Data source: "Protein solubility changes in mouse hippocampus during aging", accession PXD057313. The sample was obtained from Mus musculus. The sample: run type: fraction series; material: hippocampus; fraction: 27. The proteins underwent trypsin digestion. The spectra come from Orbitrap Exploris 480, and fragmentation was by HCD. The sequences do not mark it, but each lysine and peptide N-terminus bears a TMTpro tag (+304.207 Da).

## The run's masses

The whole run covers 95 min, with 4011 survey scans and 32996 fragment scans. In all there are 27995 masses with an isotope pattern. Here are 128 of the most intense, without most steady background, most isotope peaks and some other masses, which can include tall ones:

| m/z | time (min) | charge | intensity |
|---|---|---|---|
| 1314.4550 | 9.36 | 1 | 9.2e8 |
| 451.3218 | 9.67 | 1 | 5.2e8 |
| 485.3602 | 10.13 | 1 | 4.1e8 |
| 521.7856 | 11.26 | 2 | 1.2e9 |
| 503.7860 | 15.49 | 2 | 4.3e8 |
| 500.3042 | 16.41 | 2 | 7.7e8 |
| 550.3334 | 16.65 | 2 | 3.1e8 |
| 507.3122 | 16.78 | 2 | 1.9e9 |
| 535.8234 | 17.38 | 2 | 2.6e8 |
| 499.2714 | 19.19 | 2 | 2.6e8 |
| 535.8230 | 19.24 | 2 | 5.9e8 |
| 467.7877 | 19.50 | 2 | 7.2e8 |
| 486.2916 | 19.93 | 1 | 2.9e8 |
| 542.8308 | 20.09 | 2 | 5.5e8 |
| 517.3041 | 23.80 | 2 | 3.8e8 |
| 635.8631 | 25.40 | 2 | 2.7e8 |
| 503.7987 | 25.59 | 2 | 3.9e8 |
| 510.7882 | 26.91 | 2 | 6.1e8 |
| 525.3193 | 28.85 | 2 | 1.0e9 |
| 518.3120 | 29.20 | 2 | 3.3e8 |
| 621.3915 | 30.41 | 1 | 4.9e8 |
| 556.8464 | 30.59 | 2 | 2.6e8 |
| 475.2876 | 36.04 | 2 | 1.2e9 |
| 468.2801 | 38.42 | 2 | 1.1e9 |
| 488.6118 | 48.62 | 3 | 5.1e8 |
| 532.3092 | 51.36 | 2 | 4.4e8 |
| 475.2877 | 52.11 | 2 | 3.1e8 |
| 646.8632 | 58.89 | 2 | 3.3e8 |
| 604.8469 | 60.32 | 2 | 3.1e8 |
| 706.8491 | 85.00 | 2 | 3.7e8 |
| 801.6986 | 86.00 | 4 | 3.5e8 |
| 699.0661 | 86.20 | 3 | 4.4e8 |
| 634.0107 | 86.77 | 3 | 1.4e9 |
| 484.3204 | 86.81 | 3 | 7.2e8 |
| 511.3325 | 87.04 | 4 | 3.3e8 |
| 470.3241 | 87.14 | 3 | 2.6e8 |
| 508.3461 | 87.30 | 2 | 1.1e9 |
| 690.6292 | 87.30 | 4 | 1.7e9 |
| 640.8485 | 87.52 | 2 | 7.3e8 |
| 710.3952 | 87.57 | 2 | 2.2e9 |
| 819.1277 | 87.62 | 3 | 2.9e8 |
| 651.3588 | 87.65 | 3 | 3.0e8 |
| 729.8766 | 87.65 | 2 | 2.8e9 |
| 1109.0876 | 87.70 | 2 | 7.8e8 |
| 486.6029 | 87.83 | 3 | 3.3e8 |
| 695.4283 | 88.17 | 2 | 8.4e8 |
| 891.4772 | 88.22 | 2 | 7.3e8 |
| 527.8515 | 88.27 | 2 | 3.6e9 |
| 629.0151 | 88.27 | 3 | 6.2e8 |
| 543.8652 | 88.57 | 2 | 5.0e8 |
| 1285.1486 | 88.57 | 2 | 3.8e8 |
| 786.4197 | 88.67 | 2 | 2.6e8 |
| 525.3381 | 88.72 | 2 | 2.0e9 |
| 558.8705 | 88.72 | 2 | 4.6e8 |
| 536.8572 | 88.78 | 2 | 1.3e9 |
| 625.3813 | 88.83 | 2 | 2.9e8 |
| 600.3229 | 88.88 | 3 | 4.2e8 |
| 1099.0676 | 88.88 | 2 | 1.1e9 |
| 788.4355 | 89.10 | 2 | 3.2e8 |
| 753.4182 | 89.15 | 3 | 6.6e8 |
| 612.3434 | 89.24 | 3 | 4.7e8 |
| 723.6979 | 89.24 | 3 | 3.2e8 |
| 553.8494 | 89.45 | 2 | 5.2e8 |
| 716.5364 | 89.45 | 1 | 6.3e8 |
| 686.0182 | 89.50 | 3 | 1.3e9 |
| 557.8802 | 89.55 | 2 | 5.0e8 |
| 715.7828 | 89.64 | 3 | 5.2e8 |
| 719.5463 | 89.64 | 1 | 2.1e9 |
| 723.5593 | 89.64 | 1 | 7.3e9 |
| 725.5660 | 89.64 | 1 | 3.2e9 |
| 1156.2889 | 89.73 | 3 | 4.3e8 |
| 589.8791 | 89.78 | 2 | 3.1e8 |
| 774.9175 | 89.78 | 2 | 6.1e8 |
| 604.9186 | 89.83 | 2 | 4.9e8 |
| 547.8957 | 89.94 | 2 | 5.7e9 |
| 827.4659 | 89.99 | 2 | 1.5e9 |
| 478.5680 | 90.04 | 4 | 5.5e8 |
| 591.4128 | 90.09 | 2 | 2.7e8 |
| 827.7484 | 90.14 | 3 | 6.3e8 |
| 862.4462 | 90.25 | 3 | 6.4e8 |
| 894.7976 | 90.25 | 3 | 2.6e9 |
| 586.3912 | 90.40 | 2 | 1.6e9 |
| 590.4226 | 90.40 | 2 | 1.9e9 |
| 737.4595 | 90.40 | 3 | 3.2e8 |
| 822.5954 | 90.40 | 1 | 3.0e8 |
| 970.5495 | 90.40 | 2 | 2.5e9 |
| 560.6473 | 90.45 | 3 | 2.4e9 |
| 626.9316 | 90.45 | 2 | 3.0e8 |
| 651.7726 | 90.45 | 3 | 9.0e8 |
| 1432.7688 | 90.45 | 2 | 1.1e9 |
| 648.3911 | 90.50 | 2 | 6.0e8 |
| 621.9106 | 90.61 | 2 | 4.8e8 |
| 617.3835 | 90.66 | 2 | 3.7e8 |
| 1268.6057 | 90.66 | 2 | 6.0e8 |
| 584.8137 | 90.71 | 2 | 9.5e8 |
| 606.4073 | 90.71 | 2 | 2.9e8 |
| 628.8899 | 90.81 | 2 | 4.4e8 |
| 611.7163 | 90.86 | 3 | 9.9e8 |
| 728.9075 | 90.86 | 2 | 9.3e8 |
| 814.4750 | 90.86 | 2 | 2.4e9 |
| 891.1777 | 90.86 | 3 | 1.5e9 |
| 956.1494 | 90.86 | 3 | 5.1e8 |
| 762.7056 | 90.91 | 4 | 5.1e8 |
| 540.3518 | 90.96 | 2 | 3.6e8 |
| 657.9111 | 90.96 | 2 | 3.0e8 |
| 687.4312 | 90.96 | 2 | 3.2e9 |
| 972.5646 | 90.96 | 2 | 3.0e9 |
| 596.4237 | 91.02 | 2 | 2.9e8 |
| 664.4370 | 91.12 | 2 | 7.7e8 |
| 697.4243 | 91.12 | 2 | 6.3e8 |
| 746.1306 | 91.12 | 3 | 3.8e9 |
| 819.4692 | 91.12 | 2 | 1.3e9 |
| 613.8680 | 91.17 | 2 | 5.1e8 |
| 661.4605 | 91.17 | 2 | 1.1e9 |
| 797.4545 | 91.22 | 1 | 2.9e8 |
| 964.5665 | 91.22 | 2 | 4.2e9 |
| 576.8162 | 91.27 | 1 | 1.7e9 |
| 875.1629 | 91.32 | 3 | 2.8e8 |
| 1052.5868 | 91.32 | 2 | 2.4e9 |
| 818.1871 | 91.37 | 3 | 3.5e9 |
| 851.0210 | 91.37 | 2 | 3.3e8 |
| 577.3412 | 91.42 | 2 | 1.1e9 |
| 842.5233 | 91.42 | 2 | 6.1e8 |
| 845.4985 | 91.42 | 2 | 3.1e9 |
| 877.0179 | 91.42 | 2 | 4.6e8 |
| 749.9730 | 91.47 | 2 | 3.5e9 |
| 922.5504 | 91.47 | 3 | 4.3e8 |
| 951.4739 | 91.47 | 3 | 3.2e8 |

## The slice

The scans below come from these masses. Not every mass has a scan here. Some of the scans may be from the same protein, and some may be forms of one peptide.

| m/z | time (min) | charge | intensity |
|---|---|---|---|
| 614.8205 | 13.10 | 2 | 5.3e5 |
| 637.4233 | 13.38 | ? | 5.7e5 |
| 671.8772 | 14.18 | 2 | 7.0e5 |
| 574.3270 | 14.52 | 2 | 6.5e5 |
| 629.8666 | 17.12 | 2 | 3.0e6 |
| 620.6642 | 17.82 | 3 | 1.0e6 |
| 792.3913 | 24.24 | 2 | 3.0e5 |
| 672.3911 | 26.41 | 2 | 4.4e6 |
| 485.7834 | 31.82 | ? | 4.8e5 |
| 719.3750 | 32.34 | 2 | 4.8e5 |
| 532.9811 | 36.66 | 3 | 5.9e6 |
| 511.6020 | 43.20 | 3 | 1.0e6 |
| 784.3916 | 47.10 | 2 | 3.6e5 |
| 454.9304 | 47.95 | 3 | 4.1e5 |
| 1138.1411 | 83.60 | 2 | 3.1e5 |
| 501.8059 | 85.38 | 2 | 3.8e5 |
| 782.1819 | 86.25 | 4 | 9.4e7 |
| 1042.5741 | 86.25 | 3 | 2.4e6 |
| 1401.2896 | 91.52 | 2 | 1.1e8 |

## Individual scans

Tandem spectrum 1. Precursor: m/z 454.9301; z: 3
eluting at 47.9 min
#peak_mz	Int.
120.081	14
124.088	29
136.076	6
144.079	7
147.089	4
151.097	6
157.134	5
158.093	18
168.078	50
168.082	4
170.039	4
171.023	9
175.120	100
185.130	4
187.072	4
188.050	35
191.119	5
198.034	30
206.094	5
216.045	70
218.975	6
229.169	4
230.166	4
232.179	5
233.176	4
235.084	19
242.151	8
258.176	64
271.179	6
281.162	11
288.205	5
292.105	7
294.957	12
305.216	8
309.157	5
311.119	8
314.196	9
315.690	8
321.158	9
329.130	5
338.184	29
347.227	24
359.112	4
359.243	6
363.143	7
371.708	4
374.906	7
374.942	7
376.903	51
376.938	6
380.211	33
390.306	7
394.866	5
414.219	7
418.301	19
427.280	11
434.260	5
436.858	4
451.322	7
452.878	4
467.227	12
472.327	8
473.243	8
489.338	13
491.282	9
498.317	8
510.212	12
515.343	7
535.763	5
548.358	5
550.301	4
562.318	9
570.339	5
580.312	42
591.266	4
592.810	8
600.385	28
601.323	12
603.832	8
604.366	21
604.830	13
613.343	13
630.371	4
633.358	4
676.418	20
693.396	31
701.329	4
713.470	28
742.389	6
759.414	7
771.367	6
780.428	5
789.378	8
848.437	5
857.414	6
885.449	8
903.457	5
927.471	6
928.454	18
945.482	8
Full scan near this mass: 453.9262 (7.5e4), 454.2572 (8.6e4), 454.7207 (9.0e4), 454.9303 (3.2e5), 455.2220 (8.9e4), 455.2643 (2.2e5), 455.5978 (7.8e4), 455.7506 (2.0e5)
Marked peaks: y1 (175.120) | y4 (515.343) | y4(2+) (258.176) | y5 (630.371) | y5(2+) (315.690) | y6 (759.414) | y6(2+) (380.211) | y8 (945.482) | y8(2+) (473.243) | b1 (418.301) | b2 (489.338) | b3 (604.366) | b5 (848.437) | y1-NH3 (158.093) | y2-NH3 (314.196) | y3-NH3 (427.280) | y4-NH3 (498.317) | y5-NH3 (613.343) | y6-NH3 (742.389) | y7-NH3 (857.414) | y8-H2O (927.471) | y8-NH3 (928.454) | a1 (390.306) | intact tag (305.216)
Likeliest peptide: IADEDALRR [0.99]
Protein: E3 ubiquitin-protein ligase BRE1B (Rnf40, Q3U319)

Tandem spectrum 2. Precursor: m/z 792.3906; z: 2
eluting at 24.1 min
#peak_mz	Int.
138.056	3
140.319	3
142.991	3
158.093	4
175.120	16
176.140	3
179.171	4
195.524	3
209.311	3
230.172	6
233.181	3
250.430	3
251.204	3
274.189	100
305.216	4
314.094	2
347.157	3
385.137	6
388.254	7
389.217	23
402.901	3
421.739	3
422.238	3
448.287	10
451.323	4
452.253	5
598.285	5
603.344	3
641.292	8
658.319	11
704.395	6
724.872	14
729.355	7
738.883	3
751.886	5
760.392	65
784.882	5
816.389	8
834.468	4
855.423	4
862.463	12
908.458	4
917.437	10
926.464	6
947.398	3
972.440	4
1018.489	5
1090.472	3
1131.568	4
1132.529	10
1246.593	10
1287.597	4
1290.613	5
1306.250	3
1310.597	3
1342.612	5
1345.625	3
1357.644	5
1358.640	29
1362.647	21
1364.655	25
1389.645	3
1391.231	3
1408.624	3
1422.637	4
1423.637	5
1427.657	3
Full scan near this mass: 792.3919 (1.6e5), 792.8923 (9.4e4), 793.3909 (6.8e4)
Marked peaks: y1 (175.120) | y2 (274.189) | y3 (389.217) | y6 (658.319) | y7 (729.355) | y8 (816.389) | y9 (917.437) | y10 (1018.489) | y11 (1132.529) | b1 (452.253) | b5 (855.423) | b6 (926.464) | b10 (1310.597) | y1-NH3 (158.093) | y6-NH3 (641.292) | b3-CH4SO (603.344) | b4-CH4SO (704.395) | b6-CH4SO (862.463) | b6-H2O (908.458) | b9-CH4SO (1131.568) | b10-CH4SO (1246.593) | precursor-CH4SO(2+) (760.392) | internal PGDD (385.137) | intact tag (305.216)
Likeliest peptide: M[Oxidation]NTTSAPGDDVR [0.99]
Protein: Dedicator of cytokinesis protein 2 (Dock2, Q8C3J5)

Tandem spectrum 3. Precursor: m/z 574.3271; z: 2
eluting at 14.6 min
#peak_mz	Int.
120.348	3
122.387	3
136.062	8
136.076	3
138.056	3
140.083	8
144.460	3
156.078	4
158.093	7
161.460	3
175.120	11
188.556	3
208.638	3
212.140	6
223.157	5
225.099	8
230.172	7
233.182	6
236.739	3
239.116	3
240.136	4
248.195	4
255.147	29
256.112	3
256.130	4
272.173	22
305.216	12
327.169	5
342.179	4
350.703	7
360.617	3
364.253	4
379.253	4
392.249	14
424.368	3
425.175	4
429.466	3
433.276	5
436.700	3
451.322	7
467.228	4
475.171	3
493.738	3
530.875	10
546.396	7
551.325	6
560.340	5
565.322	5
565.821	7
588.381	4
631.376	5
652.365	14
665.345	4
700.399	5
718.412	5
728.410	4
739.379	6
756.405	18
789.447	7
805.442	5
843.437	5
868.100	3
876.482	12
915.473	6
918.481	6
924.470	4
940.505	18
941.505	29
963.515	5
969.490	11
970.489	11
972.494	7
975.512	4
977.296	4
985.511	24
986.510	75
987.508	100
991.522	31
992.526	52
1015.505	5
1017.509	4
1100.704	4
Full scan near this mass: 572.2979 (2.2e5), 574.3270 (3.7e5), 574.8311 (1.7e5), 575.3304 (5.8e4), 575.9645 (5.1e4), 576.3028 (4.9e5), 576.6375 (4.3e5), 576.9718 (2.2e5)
Marked peaks: y1 (175.120) | y2 (272.173) | y8 (756.405) | b1 (392.249) | b3 (560.340) | b4 (631.376) | b5 (718.412) | b6 (789.447) | b7 (876.482) | y1-NH3 (158.093) | y2-NH3 (255.147) | y3-NH3 (342.179) | y8-NH3 (739.379) | b5-H2O (700.399) | a1 (364.253) | precursor-H2O(2+) (565.322) | internal PAA (240.136) | internal ASP (256.130) | internal PAAS (327.169) | intact tag (305.216) | precursor-H2O(2+) M+1 (565.821)
Likeliest peptide: SPAASASPR [0.99]
Protein: Double C2-like domain-containing protein beta (Doc2b, P70169)

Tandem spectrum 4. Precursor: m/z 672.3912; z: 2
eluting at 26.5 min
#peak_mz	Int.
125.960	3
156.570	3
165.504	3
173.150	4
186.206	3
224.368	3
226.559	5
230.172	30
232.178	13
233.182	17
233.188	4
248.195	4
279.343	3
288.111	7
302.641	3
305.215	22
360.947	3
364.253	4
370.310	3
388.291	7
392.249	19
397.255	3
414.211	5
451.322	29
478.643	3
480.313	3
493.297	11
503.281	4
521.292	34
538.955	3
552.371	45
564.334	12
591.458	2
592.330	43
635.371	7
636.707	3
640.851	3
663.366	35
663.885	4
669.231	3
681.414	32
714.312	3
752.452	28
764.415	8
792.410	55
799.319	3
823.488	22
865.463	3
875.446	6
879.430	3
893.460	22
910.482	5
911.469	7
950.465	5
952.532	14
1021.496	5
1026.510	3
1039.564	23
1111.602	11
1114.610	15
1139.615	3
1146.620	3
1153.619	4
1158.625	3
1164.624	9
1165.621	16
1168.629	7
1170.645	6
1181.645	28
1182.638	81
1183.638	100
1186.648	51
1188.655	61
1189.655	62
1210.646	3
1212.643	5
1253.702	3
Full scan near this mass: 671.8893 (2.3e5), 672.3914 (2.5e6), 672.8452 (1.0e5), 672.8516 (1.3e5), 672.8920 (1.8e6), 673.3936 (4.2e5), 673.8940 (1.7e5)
Marked peaks: y1 (451.322) | y2 (552.371) | y3 (681.414) | y4 (752.452) | y5 (823.488) | y6 (952.532) | b1 (392.249) | b2 (521.292) | b3 (592.330) | b4 (663.366) | b5 (792.410) | b6 (893.460) | b2-H2O (503.281) | b6-H2O (875.446) | a1 (364.253) | a2 (493.297) | a3 (564.334) | a4 (635.371) | a5 (764.415) | a6 (865.463) | intact tag (305.215)
Likeliest peptide: SEAAETK [0.99]
Protein: MAP7 domain-containing protein 1 (Map7d1, A2AJI0)

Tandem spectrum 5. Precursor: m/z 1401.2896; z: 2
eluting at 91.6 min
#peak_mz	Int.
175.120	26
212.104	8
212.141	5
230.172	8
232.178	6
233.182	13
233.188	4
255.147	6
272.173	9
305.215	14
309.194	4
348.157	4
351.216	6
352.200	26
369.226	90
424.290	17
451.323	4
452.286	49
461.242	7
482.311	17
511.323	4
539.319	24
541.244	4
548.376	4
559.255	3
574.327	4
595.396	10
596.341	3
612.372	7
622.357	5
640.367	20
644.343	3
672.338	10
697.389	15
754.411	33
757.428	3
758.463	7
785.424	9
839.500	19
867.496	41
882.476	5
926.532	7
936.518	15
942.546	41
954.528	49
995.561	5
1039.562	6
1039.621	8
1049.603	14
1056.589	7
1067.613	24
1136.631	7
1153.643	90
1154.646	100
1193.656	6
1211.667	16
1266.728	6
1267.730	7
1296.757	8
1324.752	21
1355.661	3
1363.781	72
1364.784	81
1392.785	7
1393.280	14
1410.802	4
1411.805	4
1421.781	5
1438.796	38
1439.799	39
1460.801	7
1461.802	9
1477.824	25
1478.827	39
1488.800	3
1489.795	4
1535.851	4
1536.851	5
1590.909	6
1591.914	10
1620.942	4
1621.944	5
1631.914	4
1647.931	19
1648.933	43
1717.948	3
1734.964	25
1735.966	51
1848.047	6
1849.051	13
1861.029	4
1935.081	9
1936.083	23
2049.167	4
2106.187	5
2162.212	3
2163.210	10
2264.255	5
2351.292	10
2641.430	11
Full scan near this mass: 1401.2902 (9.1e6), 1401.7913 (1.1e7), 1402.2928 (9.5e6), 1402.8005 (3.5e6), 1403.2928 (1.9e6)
Marked peaks: y1 (175.120) | y2 (272.173) | y3 (369.226) | y4 (482.311) | y5 (595.396) | y6 (758.463) | y8 (942.546) | y9 (1056.589) | y10 (1153.643) | y11 (1266.728) | y12 (1363.781) | y13 (1477.824) | y14 (1590.909) | y15 (1647.931) | y16 (1734.964) | y17 (1848.047) | y18 (1935.081) | y21 (2162.212) | b1 (452.286) | b2 (539.319) | b3 (640.367) | b4 (697.389) | b5 (754.411) | b6 (867.496) | b7 (954.528) | b8 (1067.613) | b9 (1154.646) | b10 (1211.667) | b11 (1324.752) | b12 (1438.796) | b13 (1535.851) | b14 (1648.933) | y2-NH3 (255.147) | y3-H2O (351.216) | y3-NH3 (352.200) | y9-NH3 (1039.562) | y13-NH3 (1460.801) | y16-NH3 (1717.948) | b3-H2O (622.357) | b7-H2O (936.518) | b8-H2O (1049.603) | b9-H2O (1136.631) | b10-H2O (1193.656) | b12-NH3 (1421.781) | b14-NH3 (1631.914) | a1 (424.290) | a2 (511.323) | a3 (612.372) | a6 (839.500) | a7 (926.532) | a8 (1039.621) | a11 (1296.757) | a12 (1410.802) | a14 (1620.942) | precursor-NH3(2+) (1392.785) | internal NP (212.104) | internal PSY (348.157) | internal PSYL (461.242) | internal PNPSY (559.255) | internal PSYLL (574.327) | internal PNPSYL (672.338) | intact tag (305.215) | y11 M+1 (1267.730) | y12 M+1 (1364.784) | precursor-NH3(2+) M+1 (1393.280) | a12 M+1 (1411.805) | b12 M+1 (1439.799) | y13-NH3 M+1 (1461.802) | y13 M+1 (1478.827) | b13 M+1 (1536.851) | y14 M+1 (1591.914) | a14 M+1 (1621.944) | y16 M+1 (1735.966)
Likeliest peptide: FSTGGLSISGLNPLPNPSYLLPPR [0.99]
Protein: Alpha-internexin (Ina, P46660)

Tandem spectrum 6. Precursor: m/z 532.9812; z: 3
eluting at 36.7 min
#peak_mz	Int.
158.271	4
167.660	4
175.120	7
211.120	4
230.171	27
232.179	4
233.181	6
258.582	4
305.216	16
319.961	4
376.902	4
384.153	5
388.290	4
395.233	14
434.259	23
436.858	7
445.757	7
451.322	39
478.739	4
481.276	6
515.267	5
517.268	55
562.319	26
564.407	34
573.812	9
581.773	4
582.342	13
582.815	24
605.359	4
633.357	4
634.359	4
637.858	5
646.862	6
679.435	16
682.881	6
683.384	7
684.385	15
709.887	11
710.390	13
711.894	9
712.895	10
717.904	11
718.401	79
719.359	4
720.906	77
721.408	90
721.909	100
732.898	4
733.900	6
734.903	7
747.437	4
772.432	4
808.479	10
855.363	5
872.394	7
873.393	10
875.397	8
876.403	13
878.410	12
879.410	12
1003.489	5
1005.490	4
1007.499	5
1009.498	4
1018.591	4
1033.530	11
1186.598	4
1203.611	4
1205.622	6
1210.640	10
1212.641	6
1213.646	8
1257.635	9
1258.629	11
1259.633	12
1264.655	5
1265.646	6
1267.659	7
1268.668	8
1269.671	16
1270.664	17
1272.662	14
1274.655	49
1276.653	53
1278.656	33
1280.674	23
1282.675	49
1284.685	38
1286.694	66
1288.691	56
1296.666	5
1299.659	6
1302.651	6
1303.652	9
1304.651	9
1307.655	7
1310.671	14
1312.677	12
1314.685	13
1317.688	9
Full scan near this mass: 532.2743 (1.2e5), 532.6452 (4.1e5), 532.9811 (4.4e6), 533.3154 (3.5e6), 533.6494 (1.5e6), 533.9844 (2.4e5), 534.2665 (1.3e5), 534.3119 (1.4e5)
Marked peaks: y1 (451.322) | y2 (564.407) | y3 (679.435) | y4 (808.479) | y7(2+) (582.342) | b1 (434.259) | b2 (562.319) | b3 (633.357) | b4(2+) (395.233) | b6 (1033.530) | b6(2+) (517.268) | b7(2+) (573.812) | y6-NH3 (1018.591) | b4-NH3 (772.432) | a3 (605.359) | intact tag (305.216)
Likeliest peptide: EQAREDLK [0.99]
Protein: Kinesin heavy chain isoform 5C (Kif5c, P28738)

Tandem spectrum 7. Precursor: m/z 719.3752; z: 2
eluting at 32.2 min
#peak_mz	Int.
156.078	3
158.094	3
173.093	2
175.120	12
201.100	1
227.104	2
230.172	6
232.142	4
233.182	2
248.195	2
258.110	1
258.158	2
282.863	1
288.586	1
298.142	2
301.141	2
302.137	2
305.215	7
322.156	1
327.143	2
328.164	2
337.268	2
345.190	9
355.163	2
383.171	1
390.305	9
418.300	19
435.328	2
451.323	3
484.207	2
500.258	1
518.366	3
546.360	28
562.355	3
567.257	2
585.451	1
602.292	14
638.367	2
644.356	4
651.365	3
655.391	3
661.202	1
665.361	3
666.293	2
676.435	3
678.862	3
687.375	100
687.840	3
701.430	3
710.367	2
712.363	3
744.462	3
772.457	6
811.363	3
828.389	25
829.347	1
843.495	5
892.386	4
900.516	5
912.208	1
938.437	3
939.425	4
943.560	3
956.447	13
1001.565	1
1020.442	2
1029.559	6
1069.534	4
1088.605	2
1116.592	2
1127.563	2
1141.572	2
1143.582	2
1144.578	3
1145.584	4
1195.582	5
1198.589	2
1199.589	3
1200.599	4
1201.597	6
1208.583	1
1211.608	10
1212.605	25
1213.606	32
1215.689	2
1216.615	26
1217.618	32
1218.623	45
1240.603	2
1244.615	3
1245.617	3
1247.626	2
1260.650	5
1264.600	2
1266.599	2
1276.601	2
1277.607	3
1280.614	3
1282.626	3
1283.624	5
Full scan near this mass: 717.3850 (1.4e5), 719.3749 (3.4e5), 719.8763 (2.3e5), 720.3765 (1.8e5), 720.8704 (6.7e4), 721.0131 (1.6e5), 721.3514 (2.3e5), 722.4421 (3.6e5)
Marked peaks: y1 (175.120) | y2 (322.156) | y6 (666.293) | y8 (892.386) | y9 (1020.442) | b1 (418.300) | b2 (546.360) | b4 (772.457) | b5 (843.495) | b6 (900.516) | b7 (1029.559) | b8 (1116.592) | y1-NH3 (158.094) | y2-CH4SO (258.158) | y3-CH4SO (345.190) | y6-CH4SO (602.292) | y8-CH4SO (828.389) | y9-CH4SO (956.447) | b9-H2O (1245.617) | a1 (390.305) | a2 (518.366) | a4 (744.462) | a7 (1001.565) | precursor-CH4SO(2+) (687.375) | precursor-H2O(2+) (710.367) | intact tag (305.215)
Likeliest peptide: LQPEAGESM[Oxidation]R [0.99]
Protein: Cyclin-dependent kinase 14 (Cdk14, O35495)

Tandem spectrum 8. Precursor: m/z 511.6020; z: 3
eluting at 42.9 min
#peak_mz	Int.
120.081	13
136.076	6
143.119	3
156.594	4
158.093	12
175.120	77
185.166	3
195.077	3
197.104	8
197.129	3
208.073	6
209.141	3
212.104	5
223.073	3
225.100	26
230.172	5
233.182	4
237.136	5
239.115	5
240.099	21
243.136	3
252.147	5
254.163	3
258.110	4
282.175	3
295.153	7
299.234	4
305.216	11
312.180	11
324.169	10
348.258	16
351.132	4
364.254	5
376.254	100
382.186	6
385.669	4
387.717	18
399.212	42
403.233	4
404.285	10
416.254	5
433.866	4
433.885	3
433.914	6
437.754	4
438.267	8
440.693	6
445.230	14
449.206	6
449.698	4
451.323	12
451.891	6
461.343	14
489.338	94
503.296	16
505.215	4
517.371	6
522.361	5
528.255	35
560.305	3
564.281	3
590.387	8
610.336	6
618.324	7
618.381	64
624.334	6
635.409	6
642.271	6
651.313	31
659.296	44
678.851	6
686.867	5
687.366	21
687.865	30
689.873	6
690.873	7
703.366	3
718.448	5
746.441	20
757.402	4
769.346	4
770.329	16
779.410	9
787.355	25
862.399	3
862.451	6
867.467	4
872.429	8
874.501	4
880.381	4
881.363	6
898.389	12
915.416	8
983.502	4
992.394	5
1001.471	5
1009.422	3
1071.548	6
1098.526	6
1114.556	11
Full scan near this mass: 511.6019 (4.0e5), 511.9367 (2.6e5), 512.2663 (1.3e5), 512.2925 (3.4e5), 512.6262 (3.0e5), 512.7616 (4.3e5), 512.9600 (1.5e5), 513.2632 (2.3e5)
Marked peaks: y1 (175.120) | y2 (312.180) | y2(2+) (156.594) | y3 (399.212) | y4 (528.255) | y5 (659.296) | y6 (787.355) | y7 (915.416) | b1 (376.254) | b2 (489.338) | b3 (618.381) | b4 (746.441) | b5 (874.501) | y1-NH3 (158.093) | y2-NH3 (295.153) | y3-NH3 (382.186) | y5-NH3 (642.271) | y6-H2O (769.346) | y6-NH3 (770.329) | y6-NH3(2+) (385.669) | y7-NH3 (898.389) | y7-H2O(2+) (449.206) | y7-NH3(2+) (449.698) | a1 (348.258) | a2 (461.343) | a3 (590.387) | a4 (718.448) | internal SH-CO (197.104) | internal SH (225.100) | internal EQ-H2O (240.099) | internal LE (243.136) | internal EQ (258.110) | intact tag (305.216)
Likeliest peptide: ALEQQMESHR [0.99]
Protein: Kinesin heavy chain isoform 5C (Kif5c, P28738)

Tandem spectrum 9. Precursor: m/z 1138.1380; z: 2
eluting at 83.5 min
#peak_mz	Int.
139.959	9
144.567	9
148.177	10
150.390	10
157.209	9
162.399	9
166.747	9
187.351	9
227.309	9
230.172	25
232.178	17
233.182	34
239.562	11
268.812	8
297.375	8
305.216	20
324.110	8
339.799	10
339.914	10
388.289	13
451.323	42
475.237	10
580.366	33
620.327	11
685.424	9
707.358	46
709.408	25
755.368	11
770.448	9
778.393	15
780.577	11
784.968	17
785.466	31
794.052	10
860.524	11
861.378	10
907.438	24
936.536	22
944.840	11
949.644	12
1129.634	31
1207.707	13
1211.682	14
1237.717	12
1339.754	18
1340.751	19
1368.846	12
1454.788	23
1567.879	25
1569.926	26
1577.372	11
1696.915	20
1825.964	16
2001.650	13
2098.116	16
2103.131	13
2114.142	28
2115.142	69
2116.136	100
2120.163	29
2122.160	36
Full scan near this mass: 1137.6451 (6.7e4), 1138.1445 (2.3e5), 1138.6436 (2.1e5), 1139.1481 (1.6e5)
Marked peaks: y1 (451.323) | y2 (580.366) | y3 (709.408) | y5 (936.536) | y6 (1368.846) | y8(2+) (784.968) | b4 (707.358) | b5 (778.393) | b6 (907.438) | b7 (1339.754) | precursor-NH3(2+) (1129.634) | intact tag (305.216) | y8(2+) M+1 (785.466) | b7 M+1 (1340.751)
Likeliest peptide: SEADAEKNLEEK [0.99]
Protein: Nucleolin (Ncl, P09405)

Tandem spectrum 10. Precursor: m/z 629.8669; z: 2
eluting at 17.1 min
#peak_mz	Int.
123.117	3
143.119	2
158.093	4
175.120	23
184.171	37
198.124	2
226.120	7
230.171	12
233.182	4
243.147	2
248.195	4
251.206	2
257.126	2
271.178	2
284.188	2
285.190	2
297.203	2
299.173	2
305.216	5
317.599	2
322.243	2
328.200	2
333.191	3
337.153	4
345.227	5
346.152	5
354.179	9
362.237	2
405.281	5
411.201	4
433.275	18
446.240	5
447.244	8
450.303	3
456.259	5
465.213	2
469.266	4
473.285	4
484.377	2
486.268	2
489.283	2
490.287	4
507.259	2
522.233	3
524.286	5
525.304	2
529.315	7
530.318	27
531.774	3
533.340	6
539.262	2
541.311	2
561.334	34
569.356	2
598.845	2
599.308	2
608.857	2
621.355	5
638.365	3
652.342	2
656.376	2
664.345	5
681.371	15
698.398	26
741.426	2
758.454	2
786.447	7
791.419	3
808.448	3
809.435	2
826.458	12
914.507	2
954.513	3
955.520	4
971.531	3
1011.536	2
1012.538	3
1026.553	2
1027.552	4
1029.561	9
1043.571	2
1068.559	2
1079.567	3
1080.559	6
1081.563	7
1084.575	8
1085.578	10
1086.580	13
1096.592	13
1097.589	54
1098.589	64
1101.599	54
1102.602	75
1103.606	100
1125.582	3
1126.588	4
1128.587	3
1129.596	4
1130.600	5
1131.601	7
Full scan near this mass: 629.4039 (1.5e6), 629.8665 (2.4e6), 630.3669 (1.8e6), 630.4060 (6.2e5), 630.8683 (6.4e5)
Marked peaks: y1 (175.120) | y3 (345.227) | y4 (473.285) | y6 (698.398) | y7 (826.458) | b1 (433.275) | b2 (561.334) | b4 (786.447) | b5 (914.507) | b6 (971.531) | y1-NH3 (158.093) | y2-NH3 (271.178) | y3-NH3 (328.200) | y4-NH3 (456.259) | y6-NH3 (681.371) | y7-NH3 (809.435) | a1 (405.281) | a2 (533.340) | a4 (758.454) | precursor-NH3(2+) (621.355) | internal QGL (299.173) | internal QPQ (354.179) | internal PQQG (411.201) | internal PQQGL (524.286) | intact tag (305.216)
Likeliest peptide: QQPQQGLR [0.99]
Protein: Atlastin-2 (Atl2, Q6PA06)

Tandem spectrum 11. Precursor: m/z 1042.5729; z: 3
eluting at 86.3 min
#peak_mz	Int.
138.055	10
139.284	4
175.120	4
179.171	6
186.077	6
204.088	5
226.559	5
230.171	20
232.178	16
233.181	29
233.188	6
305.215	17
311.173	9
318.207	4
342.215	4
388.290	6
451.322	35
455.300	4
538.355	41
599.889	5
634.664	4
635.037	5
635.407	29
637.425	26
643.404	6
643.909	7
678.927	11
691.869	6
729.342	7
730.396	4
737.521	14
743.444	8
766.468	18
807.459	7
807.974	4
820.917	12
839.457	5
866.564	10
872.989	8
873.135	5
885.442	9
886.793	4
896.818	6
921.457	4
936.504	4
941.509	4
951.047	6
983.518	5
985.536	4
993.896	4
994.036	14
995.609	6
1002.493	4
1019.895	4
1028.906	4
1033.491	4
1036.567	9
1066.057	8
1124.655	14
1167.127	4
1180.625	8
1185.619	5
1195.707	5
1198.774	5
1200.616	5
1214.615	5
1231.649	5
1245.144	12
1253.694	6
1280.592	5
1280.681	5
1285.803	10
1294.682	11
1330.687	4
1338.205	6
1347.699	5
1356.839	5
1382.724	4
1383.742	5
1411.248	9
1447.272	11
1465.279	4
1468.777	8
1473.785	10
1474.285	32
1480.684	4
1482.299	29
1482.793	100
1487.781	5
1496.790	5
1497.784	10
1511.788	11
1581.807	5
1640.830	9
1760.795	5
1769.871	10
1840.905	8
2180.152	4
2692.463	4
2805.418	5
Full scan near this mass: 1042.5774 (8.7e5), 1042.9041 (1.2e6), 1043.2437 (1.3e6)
Marked peaks: y1 (451.322) | y2 (538.355) | y3 (637.425) | y4 (766.468) | y5 (1198.774) | y5(2+) (599.889) | y6 (1285.803) | y6(2+) (643.404) | y7 (1356.839) | y7(2+) (678.927) | y8(2+) (743.444) | y9(2+) (807.974) | y13(2+) (1066.057) | b1 (737.521) | b2 (866.564) | b3 (995.609) | b4 (1124.655) | b5 (1253.694) | b6 (1382.724) | b6(2+) (691.869) | b7 (1511.788) | b8 (1640.830) | b8(2+) (820.917) | b9 (1769.871) | b9(2+) (885.442) | b10 (1840.905) | b12(2+) (1180.625) | b13(2+) (1245.144) | b14(2+) (1294.682) | b15(2+) (1338.205) | precursor-H2O(3+) (1036.567) | intact tag (305.215) | y6(2+) M+1 (643.909)
Likeliest peptide: KEEEEEEEEASKEVSK [0.99]
Protein: Alpha-internexin (Ina, P46660)

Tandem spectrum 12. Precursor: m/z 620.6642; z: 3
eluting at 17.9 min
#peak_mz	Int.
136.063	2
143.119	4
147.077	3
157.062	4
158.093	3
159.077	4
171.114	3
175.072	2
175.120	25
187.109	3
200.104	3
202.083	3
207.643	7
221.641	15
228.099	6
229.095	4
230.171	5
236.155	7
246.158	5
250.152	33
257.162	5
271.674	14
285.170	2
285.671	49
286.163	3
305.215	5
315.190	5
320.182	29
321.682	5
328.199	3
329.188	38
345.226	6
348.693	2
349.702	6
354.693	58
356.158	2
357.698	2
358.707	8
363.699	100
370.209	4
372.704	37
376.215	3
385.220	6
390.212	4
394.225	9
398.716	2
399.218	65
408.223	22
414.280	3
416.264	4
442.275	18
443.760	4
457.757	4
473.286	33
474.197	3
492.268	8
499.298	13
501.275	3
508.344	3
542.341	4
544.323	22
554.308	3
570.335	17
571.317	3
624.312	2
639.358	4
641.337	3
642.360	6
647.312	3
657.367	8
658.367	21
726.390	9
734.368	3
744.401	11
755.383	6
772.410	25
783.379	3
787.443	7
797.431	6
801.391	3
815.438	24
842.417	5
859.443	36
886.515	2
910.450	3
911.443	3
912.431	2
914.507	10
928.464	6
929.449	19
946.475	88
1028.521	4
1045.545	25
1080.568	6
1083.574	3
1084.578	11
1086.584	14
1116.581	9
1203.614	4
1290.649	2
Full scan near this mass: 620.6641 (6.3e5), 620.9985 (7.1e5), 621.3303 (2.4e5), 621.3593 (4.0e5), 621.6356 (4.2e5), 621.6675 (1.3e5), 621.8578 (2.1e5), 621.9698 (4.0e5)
Marked peaks: y1 (175.120) | y3 (345.226) | y4 (416.264) | y5 (473.286) | y6 (544.323) | y7 (658.367) | y8 (772.410) | y9 (859.443) | y10 (946.475) | y11 (1045.545) | y12 (1116.581) | y13 (1203.614) | y14 (1290.649) | b1 (442.275) | b1(2+) (221.641) | b2 (499.298) | b2(2+) (250.152) | b3 (570.335) | b3(2+) (285.671) | b4 (657.367) | b4(2+) (329.188) | b5 (744.401) | b5(2+) (372.704) | b6 (815.438) | b6(2+) (408.223) | b7 (914.507) | b7(2+) (457.757) | b8(2+) (501.275) | y1-NH3 (158.093) | y2-NH3 (257.162) | y3-NH3 (328.199) | y7-NH3 (641.337) | y8-NH3 (755.383) | y9-NH3 (842.417) | y10-H2O (928.464) | y10-NH3 (929.449) | y11-NH3 (1028.521) | b4-H2O (639.358) | b4-H2O(2+) (320.182) | b5-H2O (726.390) | b5-H2O(2+) (363.699) | b6-H2O (797.431) | b6-H2O(2+) (399.218) | b8-H2O(2+) (492.268) | a1 (414.280) | a3 (542.341) | a6 (787.443) | a7 (886.515) | internal AV-CO (143.119) | internal SS-CO (147.077) | internal SS-H2O (157.062) | internal AS (159.077) | internal AV (171.114) | internal SS (175.072) | internal VS (187.109) | internal AGA (200.104) | internal SN (202.083) | internal NN (229.095) | intact tag (305.215)
Likeliest peptide: HGASSAVSSNNAGAAVR [0.99]
Protein: V-set and transmembrane domain-containing protein 2B (Vstm2b, Q9JME9)

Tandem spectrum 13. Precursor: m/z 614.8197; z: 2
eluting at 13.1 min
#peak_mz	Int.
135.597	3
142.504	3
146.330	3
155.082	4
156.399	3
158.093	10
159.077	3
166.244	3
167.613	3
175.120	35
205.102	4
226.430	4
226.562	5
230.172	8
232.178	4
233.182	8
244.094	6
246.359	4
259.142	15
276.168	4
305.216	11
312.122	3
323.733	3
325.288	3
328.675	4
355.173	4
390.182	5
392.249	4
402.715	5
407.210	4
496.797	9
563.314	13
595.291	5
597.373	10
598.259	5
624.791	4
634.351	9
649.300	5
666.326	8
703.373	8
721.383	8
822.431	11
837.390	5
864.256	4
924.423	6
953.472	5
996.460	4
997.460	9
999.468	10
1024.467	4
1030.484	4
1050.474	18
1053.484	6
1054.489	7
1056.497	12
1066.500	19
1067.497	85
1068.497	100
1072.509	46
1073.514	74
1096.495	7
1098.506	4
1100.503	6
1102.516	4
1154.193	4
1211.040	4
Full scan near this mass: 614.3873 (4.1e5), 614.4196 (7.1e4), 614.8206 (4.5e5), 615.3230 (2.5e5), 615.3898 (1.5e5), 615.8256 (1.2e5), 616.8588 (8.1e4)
Marked peaks: y1 (175.120) | y2 (276.168) | y3 (407.210) | y5 (595.291) | y6 (666.326) | y8 (837.390) | b1 (392.249) | b3 (563.314) | b4 (634.351) | b5 (721.383) | b6 (822.431) | b7 (953.472) | y1-NH3 (158.093) | y2-NH3 (259.142) | y3-NH3 (390.182) | y6-NH3 (649.300) | b5-H2O (703.373) | intact tag (305.216)
Likeliest peptide: SGNASTMTR [0.99]
Protein: Ral GTPase-activating protein subunit alpha-1 (Ralgapa1, Q6GYP7)

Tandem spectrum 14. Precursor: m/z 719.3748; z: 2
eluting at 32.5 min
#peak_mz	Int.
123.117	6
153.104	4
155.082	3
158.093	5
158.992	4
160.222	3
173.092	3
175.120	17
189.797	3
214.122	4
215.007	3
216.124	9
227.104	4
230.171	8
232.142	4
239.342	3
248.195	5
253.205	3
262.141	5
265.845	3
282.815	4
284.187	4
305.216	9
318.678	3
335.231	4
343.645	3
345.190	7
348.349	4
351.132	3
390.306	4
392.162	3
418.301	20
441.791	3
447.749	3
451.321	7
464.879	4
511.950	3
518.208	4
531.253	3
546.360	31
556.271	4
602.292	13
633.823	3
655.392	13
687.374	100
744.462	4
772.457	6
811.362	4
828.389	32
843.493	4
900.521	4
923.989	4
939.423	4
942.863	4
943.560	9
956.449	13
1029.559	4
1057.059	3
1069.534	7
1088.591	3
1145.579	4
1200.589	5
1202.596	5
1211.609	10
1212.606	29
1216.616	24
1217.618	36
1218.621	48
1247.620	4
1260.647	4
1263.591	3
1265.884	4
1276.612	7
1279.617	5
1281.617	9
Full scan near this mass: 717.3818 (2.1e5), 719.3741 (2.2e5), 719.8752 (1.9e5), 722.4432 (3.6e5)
Same precursor as scan 7 and at about the same time. Shared peaks include that scan's b1, b2, b4, b5, b6, b7 and y1.
Marked peaks: y1 (175.120) | b1 (418.301) | b2 (546.360) | b4 (772.457) | b5 (843.493) | b6 (900.521) | b7 (1029.559) | y1-NH3 (158.093) | y3-CH4SO (345.190) | y3-NH3 (392.162) | y5-CH4SO (531.253) | y6-CH4SO (602.292) | y8-CH4SO (828.389) | y9-CH4SO (956.449) | a1 (390.306) | a4 (744.462) | precursor-CH4SO(2+) (687.374) | intact tag (305.216)
Likeliest peptide: LQPEAGESM[Oxidation]R [0.90]
Protein: Cyclin-dependent kinase 14 (Cdk14, O35495)

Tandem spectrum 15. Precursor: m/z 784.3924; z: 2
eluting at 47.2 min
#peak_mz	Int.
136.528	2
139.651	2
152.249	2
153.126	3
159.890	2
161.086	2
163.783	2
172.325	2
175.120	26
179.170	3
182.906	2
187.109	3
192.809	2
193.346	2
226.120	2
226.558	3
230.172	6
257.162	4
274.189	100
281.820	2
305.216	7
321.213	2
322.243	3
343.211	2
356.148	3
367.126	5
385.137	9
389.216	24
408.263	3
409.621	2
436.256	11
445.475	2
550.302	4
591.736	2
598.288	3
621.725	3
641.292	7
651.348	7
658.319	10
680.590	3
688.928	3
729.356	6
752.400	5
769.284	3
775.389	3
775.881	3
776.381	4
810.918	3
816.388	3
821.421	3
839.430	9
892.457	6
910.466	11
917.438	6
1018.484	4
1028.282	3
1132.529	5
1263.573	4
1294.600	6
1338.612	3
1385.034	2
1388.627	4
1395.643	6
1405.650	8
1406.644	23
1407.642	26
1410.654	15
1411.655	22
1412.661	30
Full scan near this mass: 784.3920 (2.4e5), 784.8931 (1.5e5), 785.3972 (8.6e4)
Compared with scan 2, the neutral mass is about 16.00 Da lighter. Shared peaks include scan 2's y2, y3, y6, y7, y8, y9, y10 and y11. Shifted by that mass: scan 2's b1 to 436.256, b5 to 839.430, b6 to 910.466, b10 to 1294.600.
Marked peaks: y1 (175.120) | y2 (274.189) | y3 (389.216) | y6 (658.319) | y7 (729.356) | y8 (816.388) | y9 (917.438) | y10 (1018.484) | y11 (1132.529) | b1 (436.256) | b2 (550.302) | b3 (651.348) | b4 (752.400) | b5 (839.430) | b6 (910.466) | b10 (1294.600) | y2-NH3 (257.162) | y6-NH3 (641.292) | b5-H2O (821.421) | b6-H2O (892.457) | a1 (408.263) | precursor-H2O(2+) (775.389) | precursor-NH3(2+) (775.881) | internal APG (226.120) | internal PGDD (385.137) | intact tag (305.216) | precursor-NH3(2+) M+1 (776.381)
Likeliest peptide: MNTTSAPGDDVR [0.99]
Protein: Dedicator of cytokinesis protein 2 (Dock2, Q8C3J5)

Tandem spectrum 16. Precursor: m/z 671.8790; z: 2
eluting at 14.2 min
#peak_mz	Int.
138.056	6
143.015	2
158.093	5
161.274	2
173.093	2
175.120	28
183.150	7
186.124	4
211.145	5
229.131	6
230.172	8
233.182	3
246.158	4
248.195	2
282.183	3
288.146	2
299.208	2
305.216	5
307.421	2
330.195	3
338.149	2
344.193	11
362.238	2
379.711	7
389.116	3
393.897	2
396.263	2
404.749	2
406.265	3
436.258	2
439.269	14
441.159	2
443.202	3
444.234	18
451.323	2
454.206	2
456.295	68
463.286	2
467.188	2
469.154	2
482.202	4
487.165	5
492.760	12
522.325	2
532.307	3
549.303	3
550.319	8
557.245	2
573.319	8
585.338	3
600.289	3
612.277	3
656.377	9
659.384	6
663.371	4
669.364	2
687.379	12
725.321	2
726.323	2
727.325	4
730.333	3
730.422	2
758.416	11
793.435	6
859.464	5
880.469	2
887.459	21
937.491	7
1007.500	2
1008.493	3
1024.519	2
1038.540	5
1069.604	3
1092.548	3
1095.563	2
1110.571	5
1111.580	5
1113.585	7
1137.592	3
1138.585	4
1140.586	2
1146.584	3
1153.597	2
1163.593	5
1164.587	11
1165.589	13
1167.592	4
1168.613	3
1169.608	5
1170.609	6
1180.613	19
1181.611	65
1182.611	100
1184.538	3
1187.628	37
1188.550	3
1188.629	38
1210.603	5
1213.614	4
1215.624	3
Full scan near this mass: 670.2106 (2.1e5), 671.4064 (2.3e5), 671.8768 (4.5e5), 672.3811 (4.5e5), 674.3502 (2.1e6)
Marked peaks: y1 (175.120) | y2 (246.158) | y4 (456.295) | y5 (585.338) | y6 (656.377) | y7 (793.435) | y8 (880.469) | y9 (937.491) | b1 (406.265) | b2 (463.286) | b3 (550.319) | b4 (687.379) | b5 (758.416) | b5(2+) (379.711) | b6 (887.459) | b6(2+) (444.234) | b7(2+) (492.760) | b8(2+) (549.303) | y1-NH3 (158.093) | y2-NH3 (229.131) | y4-NH3 (439.269) | b3-H2O (532.307) | b4-H2O (669.364) | a3 (522.325) | a4 (659.384) | a5 (730.422) | a6 (859.464) | internal PLA (282.183) | internal HAE (338.149) | intact tag (305.216)
Likeliest peptide: TGSHAEPLAR [0.99]
Protein: Constitutive coactivator of PPAR-gamma-like protein 1 (FAM120A, Q6A0A9)

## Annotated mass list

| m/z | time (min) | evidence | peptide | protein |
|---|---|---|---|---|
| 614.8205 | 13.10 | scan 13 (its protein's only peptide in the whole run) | SGNASTMTR | Ralgapa1 (rests on one peptide) |
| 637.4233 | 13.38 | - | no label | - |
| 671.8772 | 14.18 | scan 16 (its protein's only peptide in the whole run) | TGSHAEPLAR | FAM120A (rests on one peptide) |
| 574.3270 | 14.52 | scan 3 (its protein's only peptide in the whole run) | SPAASASPR | Doc2b (rests on one peptide) |
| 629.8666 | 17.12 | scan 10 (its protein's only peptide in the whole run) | QQPQQGLR | Atl2 (rests on one peptide) |
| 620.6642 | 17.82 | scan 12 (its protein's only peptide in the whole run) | HGASSAVSSNNAGAAVR | Vstm2b (rests on one peptide) |
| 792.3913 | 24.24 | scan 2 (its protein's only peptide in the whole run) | M[Oxidation]NTTSAPGDDVR | Dock2 (rests on one peptide) |
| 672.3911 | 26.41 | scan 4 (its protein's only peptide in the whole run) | SEAAETK | Map7d1 (rests on one peptide) |
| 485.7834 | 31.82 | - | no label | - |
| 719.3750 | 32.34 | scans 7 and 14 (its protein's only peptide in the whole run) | LQPEAGESM[Oxidation]R | Cdk14 (rests on one peptide) |
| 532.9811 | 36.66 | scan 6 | EQAREDLK | Kif5c |
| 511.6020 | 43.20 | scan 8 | ALEQQMESHR | Kif5c |
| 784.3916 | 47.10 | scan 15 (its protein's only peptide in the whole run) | MNTTSAPGDDVR | Dock2 (rests on one peptide) |
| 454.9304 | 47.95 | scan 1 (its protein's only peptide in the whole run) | IADEDALRR | Rnf40 (rests on one peptide) |
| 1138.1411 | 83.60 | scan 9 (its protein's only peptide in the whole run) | SEADAEKNLEEK | Ncl (rests on one peptide) |
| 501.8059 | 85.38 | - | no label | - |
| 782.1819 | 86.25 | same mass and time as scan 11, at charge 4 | KEEEEEEEEASKEVSK | Ina |
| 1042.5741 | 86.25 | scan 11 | KEEEEEEEEASKEVSK | Ina |
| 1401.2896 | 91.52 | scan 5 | FSTGGLSISGLNPLPNPSYLLPPR | Ina |

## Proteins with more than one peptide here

- Scans 5 and 11: 2 peptides of Alpha-internexin (Ina, P46660). These scans cover residues 407-430 and 448-463 of its 501 residues.
- Scans 6 and 8: 2 peptides of Kinesin heavy chain isoform 5C (Kif5c, P28738). These scans cover residues 701-710 and 777-784 of its 956 residues.